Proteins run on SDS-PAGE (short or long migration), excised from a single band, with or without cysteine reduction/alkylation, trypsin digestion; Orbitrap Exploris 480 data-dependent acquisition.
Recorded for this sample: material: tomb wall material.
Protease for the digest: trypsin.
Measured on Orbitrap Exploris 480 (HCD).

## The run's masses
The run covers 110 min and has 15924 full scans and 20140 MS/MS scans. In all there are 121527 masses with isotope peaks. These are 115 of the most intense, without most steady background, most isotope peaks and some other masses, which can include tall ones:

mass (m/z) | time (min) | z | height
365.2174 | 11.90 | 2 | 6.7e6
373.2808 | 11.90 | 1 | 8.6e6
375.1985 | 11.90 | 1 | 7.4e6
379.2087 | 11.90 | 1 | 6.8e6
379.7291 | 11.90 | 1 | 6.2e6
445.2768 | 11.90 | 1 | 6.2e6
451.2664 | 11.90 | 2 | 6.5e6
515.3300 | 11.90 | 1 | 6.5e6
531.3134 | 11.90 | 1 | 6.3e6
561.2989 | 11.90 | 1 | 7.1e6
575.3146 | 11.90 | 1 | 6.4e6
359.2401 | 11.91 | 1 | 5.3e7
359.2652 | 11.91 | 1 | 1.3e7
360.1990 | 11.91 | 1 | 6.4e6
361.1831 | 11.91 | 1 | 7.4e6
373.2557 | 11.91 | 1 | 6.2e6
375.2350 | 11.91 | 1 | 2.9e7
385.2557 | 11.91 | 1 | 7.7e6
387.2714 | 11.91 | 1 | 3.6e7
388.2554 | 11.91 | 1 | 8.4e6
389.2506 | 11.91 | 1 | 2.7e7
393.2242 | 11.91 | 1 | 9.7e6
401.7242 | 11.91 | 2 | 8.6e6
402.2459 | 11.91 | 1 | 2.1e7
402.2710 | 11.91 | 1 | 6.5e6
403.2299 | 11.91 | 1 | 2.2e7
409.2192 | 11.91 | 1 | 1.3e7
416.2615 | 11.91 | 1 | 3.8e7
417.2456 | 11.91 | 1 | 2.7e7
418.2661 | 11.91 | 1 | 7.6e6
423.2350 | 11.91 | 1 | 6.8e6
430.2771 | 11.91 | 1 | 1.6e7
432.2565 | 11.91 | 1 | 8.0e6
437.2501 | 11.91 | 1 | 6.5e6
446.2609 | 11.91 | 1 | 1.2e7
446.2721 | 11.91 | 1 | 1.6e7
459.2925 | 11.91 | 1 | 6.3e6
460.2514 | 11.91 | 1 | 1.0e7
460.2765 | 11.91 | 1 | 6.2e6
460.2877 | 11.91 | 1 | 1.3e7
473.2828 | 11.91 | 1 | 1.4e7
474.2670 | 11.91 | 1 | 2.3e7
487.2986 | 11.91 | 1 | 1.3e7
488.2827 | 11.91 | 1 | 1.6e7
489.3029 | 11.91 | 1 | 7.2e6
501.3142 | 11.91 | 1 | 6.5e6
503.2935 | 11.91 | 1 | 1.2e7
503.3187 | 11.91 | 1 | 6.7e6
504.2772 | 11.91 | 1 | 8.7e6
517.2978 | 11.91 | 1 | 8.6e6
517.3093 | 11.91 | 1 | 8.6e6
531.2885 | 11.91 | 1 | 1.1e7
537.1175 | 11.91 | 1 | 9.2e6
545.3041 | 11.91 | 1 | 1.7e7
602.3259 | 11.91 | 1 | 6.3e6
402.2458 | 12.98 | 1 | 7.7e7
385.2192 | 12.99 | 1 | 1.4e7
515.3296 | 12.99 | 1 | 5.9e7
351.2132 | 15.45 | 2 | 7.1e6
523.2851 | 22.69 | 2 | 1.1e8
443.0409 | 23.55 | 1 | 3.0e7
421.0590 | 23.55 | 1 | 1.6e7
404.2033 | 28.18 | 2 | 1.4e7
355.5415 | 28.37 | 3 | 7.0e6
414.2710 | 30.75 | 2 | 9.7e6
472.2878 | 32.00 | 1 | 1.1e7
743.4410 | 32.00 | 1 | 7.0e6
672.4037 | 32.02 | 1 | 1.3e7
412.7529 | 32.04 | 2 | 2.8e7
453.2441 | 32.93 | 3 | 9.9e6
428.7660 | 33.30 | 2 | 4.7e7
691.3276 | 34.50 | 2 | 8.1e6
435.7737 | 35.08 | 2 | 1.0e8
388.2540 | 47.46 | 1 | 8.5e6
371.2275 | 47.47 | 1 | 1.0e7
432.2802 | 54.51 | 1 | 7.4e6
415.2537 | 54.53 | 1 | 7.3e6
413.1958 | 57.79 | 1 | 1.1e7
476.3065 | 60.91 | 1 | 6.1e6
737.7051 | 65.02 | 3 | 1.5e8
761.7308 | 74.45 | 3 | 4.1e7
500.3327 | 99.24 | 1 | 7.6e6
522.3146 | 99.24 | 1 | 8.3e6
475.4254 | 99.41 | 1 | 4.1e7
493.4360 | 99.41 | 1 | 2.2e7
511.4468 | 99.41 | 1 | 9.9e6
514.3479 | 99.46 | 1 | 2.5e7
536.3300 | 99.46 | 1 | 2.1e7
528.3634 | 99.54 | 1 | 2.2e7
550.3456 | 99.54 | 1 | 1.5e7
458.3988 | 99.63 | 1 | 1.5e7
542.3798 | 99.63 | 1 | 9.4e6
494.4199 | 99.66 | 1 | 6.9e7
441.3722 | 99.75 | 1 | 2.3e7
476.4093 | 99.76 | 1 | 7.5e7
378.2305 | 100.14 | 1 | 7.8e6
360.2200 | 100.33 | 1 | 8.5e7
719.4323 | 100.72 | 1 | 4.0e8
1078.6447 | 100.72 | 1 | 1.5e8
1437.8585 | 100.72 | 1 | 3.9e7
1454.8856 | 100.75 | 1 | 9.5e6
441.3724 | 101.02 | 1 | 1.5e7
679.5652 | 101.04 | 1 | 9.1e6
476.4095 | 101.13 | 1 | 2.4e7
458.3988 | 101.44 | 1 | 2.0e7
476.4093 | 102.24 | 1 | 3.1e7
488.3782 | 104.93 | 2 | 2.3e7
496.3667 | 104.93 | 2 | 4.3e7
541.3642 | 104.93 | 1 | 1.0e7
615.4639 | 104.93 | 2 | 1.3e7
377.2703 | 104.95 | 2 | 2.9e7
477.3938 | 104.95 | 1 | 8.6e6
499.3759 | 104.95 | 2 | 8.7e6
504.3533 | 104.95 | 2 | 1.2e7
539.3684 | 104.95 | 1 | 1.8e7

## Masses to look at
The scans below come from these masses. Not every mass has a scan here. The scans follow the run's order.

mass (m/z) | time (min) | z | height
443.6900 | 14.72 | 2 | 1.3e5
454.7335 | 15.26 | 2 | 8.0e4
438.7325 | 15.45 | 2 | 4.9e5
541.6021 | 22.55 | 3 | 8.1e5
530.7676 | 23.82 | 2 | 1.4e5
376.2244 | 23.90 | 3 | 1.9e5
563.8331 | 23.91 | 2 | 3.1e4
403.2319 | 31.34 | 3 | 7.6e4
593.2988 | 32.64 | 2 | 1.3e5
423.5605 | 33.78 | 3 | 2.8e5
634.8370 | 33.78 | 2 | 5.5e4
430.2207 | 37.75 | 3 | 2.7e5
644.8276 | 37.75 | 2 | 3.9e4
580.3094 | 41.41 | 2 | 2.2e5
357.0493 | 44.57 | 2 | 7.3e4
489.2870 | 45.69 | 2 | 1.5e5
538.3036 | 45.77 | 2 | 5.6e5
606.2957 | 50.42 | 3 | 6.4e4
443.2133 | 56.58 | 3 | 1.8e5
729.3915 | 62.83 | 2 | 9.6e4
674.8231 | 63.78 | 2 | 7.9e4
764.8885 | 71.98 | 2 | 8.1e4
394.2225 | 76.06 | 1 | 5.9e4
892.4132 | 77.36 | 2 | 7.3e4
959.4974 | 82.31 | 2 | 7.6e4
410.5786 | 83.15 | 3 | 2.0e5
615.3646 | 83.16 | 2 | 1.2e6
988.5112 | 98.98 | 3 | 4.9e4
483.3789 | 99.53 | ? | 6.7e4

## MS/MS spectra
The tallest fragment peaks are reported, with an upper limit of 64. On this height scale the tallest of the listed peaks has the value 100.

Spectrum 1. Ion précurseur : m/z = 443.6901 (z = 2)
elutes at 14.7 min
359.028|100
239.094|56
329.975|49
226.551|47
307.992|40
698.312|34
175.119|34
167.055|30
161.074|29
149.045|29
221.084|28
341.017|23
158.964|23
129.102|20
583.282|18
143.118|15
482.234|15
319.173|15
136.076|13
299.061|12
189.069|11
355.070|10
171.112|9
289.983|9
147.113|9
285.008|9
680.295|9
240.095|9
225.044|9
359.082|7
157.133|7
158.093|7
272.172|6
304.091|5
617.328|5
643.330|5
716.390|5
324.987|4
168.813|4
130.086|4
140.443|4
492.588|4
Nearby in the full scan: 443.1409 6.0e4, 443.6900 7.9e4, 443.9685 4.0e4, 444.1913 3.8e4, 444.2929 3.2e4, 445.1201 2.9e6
Peptide matches:
  GMDTYGSR (99%)
Identified fragments:
ion	m/z
immonium Y	136.08
y1-NH3	158.09
a2	161.07
y1	175.12
b2	189.07
b3	304.09
y3	319.17
y4	482.23
y5	583.28
y6-H2O	680.30
y6	698.31

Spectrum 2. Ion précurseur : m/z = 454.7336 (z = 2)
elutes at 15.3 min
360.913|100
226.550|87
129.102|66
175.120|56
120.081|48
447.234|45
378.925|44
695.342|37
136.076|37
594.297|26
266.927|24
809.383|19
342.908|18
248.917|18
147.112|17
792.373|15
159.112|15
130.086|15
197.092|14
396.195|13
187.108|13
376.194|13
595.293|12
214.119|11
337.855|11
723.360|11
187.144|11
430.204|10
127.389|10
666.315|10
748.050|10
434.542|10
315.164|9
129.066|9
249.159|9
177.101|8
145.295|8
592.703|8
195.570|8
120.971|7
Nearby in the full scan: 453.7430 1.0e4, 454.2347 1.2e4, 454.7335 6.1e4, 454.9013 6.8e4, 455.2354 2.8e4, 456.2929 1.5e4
Peptide matches:
  VNTFANSR (95%)
Identified fragments:
ion	m/z
immonium F	120.08
y1	175.12
b2-NH3	197.09
b2	214.12
b3	315.16
y3	376.19
y7-H2O++	396.20
y4-NH3	430.20
y4	447.23
y5	594.30
y6	695.34
y7-NH3	792.37
y7	809.38

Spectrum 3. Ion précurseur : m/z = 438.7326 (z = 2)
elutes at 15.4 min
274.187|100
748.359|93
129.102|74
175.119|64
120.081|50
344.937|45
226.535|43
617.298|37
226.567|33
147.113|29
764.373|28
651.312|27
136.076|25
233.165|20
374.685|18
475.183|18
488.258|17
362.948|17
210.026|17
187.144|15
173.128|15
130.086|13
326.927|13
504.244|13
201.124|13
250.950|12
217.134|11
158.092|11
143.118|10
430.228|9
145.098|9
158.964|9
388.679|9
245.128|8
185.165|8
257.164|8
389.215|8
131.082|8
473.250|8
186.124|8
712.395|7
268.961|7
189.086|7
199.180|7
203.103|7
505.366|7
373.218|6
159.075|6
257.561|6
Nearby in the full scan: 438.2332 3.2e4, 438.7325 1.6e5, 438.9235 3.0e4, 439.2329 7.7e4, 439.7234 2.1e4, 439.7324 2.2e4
Peptide matches:
  KPFDDVR (95%)
Identified fragments:
ion	m/z
immonium F	120.08
y1-NH3	158.09
y1	175.12
int PF-CO	217.13
int PF	245.13
y2-NH3	257.16
y2	274.19
b3	373.22
y6++	374.69
y3	389.22
int PFDD	475.18
b4	488.26
y4	504.24
y5	651.31
y6	748.36

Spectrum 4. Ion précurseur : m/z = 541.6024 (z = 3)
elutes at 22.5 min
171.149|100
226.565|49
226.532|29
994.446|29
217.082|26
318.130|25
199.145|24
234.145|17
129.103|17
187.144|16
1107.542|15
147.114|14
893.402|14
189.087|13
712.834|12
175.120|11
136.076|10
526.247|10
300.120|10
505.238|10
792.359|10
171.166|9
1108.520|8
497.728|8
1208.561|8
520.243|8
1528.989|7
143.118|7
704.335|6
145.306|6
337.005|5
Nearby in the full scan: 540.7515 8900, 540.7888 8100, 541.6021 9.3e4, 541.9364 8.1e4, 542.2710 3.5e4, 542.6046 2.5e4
Peptide matches: unknown

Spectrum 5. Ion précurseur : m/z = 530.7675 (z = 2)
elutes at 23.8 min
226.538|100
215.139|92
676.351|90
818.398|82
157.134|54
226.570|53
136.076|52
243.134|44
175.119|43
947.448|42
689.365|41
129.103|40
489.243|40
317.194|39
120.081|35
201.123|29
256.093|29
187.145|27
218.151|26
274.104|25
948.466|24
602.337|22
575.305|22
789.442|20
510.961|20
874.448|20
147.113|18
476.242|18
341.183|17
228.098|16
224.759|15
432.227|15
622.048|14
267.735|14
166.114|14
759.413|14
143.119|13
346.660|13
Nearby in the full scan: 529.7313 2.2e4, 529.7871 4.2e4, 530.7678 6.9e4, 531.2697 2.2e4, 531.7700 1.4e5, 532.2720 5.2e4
Peptide matches:
  IESELGDAAR (98%)
Identified fragments:
ion	m/z
y1	175.12
a2	215.14
b2	243.13
y3	317.19
y4	432.23
y5	489.24
y6	602.34
y8	818.40
y9	947.45

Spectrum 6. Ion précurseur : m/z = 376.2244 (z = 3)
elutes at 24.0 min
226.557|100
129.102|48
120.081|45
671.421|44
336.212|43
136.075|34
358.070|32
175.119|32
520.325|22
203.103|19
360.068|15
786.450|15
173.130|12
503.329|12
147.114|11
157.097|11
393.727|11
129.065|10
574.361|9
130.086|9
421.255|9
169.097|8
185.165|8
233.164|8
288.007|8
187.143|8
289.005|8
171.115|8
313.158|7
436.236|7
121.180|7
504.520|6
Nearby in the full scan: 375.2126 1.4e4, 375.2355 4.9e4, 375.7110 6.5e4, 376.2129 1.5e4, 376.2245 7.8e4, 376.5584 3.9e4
Peptide matches:
  AGVIDPAKVTR (99%)
Identified fragments:
ion	m/z
b2	129.07
y1	175.12
y6++	336.21
y7++	393.73
y4	503.33
y5	574.36
y6	671.42
y7	786.45

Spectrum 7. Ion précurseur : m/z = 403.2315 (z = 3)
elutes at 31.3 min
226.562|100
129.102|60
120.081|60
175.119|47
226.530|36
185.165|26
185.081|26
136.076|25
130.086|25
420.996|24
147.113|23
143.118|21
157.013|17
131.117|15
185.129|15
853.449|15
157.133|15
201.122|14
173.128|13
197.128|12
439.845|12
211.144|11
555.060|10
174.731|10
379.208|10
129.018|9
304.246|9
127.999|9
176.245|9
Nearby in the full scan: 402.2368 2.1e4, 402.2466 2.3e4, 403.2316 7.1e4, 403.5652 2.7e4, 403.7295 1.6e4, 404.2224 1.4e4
Peptide matches: unassigned

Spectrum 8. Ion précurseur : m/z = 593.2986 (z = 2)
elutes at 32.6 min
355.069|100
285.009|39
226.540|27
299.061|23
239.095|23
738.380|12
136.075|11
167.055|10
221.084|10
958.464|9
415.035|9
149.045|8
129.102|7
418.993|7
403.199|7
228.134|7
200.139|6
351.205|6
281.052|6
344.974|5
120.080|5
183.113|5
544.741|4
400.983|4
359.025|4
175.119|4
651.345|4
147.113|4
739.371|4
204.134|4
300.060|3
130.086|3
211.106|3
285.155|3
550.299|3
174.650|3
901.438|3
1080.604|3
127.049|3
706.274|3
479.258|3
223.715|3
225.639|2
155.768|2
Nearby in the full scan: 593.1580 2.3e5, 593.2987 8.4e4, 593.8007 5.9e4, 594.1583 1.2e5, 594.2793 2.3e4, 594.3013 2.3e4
Peptide matches:
  LNGYSTAQFGK (99%)
Identified fragments:
ion	m/z
immonium F	120.08
y1-H2O	129.10
y1-NH3	130.09
immonium Y	136.08
y1	147.11
a2	200.14
y2	204.13
b2-NH3	211.11
b2	228.13
b3	285.16
y3	351.21
y4	479.26
y5	550.30
y6	651.35
y7	738.38
y8	901.44
y9	958.46

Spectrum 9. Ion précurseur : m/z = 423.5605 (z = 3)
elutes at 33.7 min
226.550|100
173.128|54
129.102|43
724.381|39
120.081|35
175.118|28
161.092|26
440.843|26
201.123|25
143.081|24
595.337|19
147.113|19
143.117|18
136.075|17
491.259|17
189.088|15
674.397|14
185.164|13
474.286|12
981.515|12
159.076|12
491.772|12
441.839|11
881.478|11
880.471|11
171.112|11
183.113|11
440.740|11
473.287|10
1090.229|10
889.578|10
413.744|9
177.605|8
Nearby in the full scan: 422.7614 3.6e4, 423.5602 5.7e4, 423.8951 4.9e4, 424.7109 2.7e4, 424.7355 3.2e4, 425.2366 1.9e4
Peptide matches:
  STVTGVEMFR(me)K (85%)
Identified fragments:
ion	m/z
immonium F	120.08
y1-H2O	129.10
y1	147.11
a2	161.09
b2	189.09
y7++	440.74
y8++	491.26
y4	595.34
y5	724.38
y7	880.47
y7 isotope	881.48
y8	981.52

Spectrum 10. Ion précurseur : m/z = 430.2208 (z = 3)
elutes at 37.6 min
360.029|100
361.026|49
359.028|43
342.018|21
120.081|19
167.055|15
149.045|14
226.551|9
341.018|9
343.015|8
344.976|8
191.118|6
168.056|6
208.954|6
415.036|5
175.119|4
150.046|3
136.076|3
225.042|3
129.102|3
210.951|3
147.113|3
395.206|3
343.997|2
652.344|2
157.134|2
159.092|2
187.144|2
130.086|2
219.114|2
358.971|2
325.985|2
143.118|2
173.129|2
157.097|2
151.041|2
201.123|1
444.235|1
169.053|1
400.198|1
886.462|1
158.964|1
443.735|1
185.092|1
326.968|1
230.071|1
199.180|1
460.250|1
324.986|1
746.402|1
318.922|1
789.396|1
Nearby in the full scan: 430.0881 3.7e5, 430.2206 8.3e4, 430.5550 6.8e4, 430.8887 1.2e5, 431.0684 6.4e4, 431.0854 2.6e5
Peptide matches:
  FAPSPHGVYWK (90%)
Identified fragments:
ion	m/z
immonium F	120.08
y1-H2O	129.10
y1-NH3	130.09
immonium Y	136.08
y1	147.11
immonium W	159.09
a2	191.12
b2	219.11
y6++	395.21
y7++	443.74
y7++ isotope	444.24
y5	652.34
y6	789.40
y7	886.46

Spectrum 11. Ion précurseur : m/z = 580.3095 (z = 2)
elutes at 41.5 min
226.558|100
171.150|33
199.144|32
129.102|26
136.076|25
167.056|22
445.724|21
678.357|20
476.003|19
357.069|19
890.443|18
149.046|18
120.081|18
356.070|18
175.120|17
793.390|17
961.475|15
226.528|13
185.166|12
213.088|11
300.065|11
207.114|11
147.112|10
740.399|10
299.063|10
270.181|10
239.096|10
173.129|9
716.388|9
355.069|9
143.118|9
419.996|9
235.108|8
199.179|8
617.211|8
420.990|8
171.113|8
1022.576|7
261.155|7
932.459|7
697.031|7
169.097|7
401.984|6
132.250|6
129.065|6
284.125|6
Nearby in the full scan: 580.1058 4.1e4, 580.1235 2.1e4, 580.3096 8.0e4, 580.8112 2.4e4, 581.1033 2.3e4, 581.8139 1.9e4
Peptide matches:
  VVAPDVGGGFGGK (99%)
Identified fragments:
ion	m/z
immonium F	120.08
y1-H2O	129.10
y1	147.11
a2	171.15
b2	199.14
y3	261.16
b3	270.18
int APD	284.13
y10++	445.72
y8	678.36
y9	793.39
y10	890.44
y11	961.48

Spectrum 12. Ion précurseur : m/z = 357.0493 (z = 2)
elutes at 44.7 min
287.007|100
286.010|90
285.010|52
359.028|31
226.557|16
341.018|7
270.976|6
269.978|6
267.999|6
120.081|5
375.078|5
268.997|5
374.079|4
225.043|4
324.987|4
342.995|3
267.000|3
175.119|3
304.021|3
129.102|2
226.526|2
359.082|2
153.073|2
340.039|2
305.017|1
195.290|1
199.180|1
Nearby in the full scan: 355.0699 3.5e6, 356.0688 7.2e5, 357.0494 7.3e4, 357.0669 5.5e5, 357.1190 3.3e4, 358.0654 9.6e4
Peptide matches: no reliable match

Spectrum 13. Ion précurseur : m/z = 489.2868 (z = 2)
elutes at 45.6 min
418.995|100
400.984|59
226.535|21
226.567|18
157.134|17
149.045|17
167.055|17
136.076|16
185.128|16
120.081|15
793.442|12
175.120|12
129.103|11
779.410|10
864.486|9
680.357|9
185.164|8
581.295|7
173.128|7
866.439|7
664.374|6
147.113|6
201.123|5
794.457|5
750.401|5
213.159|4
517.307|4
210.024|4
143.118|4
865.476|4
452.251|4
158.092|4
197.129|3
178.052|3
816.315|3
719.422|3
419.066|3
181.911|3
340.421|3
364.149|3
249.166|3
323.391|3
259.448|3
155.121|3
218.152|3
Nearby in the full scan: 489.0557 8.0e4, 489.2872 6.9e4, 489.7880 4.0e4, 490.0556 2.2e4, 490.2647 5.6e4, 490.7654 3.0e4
Peptide matches:
  LALVEAYAK (50%)
  IALVEAYAK (50%)
I/L variants: identical fragment masses.
Identified fragments, assuming the first:
ion	m/z
y1-H2O	129.10
immonium Y	136.08
y1	147.11
a2	157.13
b2	185.13
y2-NH3	201.12
y2	218.15
int EAY	364.15
y4	452.25
y5	581.30
y6	680.36
y7	793.44
y8	864.49

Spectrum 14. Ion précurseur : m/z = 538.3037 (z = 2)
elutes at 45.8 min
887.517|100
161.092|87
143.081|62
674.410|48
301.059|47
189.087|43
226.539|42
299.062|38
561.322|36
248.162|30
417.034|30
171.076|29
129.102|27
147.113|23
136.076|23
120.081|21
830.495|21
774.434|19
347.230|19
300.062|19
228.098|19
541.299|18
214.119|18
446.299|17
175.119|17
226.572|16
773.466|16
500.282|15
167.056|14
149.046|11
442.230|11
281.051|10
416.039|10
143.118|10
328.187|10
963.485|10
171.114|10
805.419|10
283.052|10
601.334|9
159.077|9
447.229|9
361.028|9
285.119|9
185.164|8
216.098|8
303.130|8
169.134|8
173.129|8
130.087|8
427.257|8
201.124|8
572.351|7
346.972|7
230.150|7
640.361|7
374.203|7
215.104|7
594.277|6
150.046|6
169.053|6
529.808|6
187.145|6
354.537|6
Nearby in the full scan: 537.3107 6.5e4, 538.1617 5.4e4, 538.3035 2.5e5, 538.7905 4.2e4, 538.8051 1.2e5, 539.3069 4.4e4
Peptide matches:
  STGGVLDVVTK (99%)
Identified fragments:
ion	m/z
y1-H2O	129.10
y1-NH3	130.09
y1	147.11
int TG	159.08
a2	161.09
b2-H2O	171.08
int VT-CO	173.13
b2	189.09
int VT	201.12
int GGV	214.12
int DV	215.10
int TGG	216.10
b3-H2O	228.10
y2-H2O	230.15
y2	248.16
b4-H2O	285.12
b4	303.13
int VLD	328.19
y3	347.23
int VLDV	427.26
y4	446.30
y5	561.32
y6	674.41
y7	773.47
y8	830.50
y9	887.52

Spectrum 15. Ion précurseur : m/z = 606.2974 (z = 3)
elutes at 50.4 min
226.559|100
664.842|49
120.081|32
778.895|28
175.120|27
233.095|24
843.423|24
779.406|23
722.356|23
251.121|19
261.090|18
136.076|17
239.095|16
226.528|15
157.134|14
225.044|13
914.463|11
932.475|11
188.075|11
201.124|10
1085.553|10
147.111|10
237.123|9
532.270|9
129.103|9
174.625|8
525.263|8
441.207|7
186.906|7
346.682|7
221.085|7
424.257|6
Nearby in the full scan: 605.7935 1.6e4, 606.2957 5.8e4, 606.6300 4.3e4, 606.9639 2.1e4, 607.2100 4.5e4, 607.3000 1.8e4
Peptide matches:
  MEIDSRPVEIDEVER (98%)
Identified fragments:
ion	m/z
y1	175.12
a2	233.10
b2	261.09
y4	532.27
y11++	664.84
y12++	722.36
y13++	778.90
y14++	843.42
y9	1085.55

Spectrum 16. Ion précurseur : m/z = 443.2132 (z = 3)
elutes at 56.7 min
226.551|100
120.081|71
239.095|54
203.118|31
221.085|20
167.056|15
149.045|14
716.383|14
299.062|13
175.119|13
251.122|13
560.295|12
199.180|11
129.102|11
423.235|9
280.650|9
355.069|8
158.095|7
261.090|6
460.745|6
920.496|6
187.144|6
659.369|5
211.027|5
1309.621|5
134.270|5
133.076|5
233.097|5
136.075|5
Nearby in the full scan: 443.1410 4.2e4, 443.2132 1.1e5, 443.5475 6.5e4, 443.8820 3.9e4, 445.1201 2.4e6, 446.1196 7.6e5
Peptide matches:
  FMEGFGVHTFR (99%)
Identified fragments:
ion	m/z
immonium F	120.08
y1-NH3	158.10
y1	175.12
y3-H2O++	203.12
a2	251.12
y4++	280.65
y3	423.24
y8++	460.75
y4	560.30
y5	659.37
y6	716.38

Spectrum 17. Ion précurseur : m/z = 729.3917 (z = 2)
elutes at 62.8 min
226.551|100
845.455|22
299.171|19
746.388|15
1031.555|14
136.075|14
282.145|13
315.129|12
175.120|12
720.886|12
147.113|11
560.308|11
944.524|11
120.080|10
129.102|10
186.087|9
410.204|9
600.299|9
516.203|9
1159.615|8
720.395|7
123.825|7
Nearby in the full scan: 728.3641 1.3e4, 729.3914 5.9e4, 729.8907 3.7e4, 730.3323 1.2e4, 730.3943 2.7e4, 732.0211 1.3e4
Peptide matches:
  QGLQSVVWNEAVK (99%)
Identified fragments:
ion	m/z
y1-H2O	129.10
y1	147.11
b2	186.09
b3-NH3	282.15
b3	299.17
int NEA	315.13
b4-NH3	410.20
y5	560.31
precursor-H2O++	720.40
precursor-NH3++	720.89
y6	746.39
y7	845.46
y8	944.52
y9	1031.56
y10	1159.62

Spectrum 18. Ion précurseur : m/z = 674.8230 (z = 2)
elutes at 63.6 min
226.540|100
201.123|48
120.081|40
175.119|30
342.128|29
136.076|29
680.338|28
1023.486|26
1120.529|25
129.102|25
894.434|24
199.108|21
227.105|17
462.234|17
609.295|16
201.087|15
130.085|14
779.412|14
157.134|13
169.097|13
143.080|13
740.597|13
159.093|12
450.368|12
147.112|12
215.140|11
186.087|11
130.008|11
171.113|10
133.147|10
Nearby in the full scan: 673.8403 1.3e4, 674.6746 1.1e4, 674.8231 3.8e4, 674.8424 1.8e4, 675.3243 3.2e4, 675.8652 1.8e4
Peptide matches:
  DIPEDVAFAESR (99%)
Identified fragments:
ion	m/z
immonium F	120.08
int VA	171.11
y1	175.12
int PE-CO	199.11
int AE	201.09
a2	201.12
int PE	227.11
int PED	342.13
y4	462.23
y5	609.30
y6	680.34
y7	779.41
y8	894.43
y9	1023.49
y10	1120.53

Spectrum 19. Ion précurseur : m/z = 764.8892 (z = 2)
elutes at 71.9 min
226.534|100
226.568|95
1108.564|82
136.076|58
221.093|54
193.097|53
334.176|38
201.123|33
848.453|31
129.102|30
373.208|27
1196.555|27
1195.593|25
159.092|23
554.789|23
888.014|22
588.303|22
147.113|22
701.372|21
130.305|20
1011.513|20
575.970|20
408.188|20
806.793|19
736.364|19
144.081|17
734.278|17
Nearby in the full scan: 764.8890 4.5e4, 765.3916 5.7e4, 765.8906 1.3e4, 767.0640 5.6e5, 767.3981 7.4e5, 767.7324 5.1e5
Peptide matches: no reliable match

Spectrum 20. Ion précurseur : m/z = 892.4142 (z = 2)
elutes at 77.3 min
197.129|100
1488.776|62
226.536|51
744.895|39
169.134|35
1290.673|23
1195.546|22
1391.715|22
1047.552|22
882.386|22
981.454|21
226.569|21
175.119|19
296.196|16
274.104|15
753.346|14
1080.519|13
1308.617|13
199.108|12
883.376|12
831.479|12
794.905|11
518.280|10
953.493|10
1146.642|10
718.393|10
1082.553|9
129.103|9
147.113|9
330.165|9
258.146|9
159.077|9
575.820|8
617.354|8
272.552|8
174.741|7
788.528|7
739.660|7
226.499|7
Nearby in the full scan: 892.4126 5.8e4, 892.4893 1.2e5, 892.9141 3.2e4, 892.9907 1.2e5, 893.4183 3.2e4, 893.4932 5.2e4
Peptide matches:
  SADTTLDVVEGMQFDR (99%)
Identified fragments:
ion	m/z
b2	159.08
y1	175.12
b3	274.10
int TLD	330.17
y6	753.35
y7	882.39
y8	981.45
y9	1080.52
y10	1195.55
y11	1308.62

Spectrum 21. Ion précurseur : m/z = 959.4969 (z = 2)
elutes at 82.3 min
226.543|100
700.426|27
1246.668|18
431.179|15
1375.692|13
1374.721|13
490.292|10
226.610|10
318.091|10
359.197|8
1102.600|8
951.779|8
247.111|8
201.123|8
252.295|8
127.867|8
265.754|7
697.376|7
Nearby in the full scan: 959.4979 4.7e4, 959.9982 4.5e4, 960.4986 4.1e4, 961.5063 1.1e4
Peptide matches:
  LSDDLGAGSMTGLPIIETK (90%)
Identified fragments:
ion	m/z
b2	201.12
int SDD	318.09
y3-H2O	359.20
b4	431.18
y4	490.29
y6	700.43
y10	1102.60
y12	1246.67
y14	1374.72

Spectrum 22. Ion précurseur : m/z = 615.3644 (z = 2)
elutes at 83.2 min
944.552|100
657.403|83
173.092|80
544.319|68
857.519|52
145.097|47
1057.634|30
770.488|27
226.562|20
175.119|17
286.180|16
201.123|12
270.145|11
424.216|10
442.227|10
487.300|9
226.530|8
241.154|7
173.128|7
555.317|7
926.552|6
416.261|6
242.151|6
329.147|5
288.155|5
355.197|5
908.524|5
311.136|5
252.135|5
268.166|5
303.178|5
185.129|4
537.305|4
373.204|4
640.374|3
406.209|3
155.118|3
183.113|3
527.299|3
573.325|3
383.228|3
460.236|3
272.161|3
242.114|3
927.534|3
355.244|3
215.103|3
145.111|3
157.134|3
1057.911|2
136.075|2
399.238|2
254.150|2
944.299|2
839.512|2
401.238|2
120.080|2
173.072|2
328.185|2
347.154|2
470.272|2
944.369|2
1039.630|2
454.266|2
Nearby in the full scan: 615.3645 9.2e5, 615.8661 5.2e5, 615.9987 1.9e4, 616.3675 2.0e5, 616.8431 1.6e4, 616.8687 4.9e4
Peptide matches:
  GVKMRIAGLAGR at M+1 (85%)
Identified fragments:
ion	m/z
int IA-CO	157.13
y1	175.12
int IA	185.13
int IAG	242.15
b3-NH3	268.17
y3	303.18
y4-NH3	399.24
y4	416.26
y6	544.32
y7-NH3	640.37
y7	657.40
b9	926.55
y9	944.55

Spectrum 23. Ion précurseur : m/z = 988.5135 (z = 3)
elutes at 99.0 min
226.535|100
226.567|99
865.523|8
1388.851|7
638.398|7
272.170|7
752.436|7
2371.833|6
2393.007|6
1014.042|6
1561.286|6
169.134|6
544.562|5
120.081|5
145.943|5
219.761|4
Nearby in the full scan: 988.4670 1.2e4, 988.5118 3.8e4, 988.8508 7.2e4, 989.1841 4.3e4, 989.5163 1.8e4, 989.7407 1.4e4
Peptide matches:
  ILPVEDMPFMEDGTPVDVLLNPLGVPR (30%)
  ILPIEDMPFMEDGTPVDVVLNPLGVPR (30%)
Different peptides fit this precursor.
Identified fragments, assuming the first:
ion	m/z
immonium F	120.08
y2	272.17
y6	638.40
y7	752.44
y8	865.52
y13	1388.85

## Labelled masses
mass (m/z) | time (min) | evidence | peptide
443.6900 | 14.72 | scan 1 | GMDTYGSR
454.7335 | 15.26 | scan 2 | VNTFANSR
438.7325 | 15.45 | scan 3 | KPFDDVR
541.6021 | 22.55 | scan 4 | unknown
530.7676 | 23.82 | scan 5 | IESELGDAAR
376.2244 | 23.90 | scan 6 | AGVIDPAKVTR
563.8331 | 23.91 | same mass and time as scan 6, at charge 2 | AGVIDPAKVTR
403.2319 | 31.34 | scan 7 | unknown
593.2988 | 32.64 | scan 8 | LNGYSTAQFGK
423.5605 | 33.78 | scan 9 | STVTGVEMFR(me)K
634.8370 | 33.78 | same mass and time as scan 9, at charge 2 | STVTGVEMFR(me)K
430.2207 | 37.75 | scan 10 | FAPSPHGVYWK
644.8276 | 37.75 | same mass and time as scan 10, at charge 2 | FAPSPHGVYWK
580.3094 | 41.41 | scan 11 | VVAPDVGGGFGGK
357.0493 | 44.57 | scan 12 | unknown
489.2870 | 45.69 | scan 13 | LALVEAYAK (I or L uncertain)
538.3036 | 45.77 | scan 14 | STGGVLDVVTK
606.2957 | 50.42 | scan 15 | MEIDSRPVEIDEVER
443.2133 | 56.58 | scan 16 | FMEGFGVHTFR
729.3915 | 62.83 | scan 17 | QGLQSVVWNEAVK
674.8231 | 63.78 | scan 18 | DIPEDVAFAESR
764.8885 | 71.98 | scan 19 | unknown
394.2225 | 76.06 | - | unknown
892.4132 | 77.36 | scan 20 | SADTTLDVVEGMQFDR
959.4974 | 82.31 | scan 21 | LSDDLGAGSMTGLPIIETK
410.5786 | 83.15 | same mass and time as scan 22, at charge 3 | GVKMRIAGLAGR at M+1
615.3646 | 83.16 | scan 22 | GVKMRIAGLAGR at M+1
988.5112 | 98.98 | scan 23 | ILPVEDMPFMEDGTPVDVLLNPLGVPR (only a guess)
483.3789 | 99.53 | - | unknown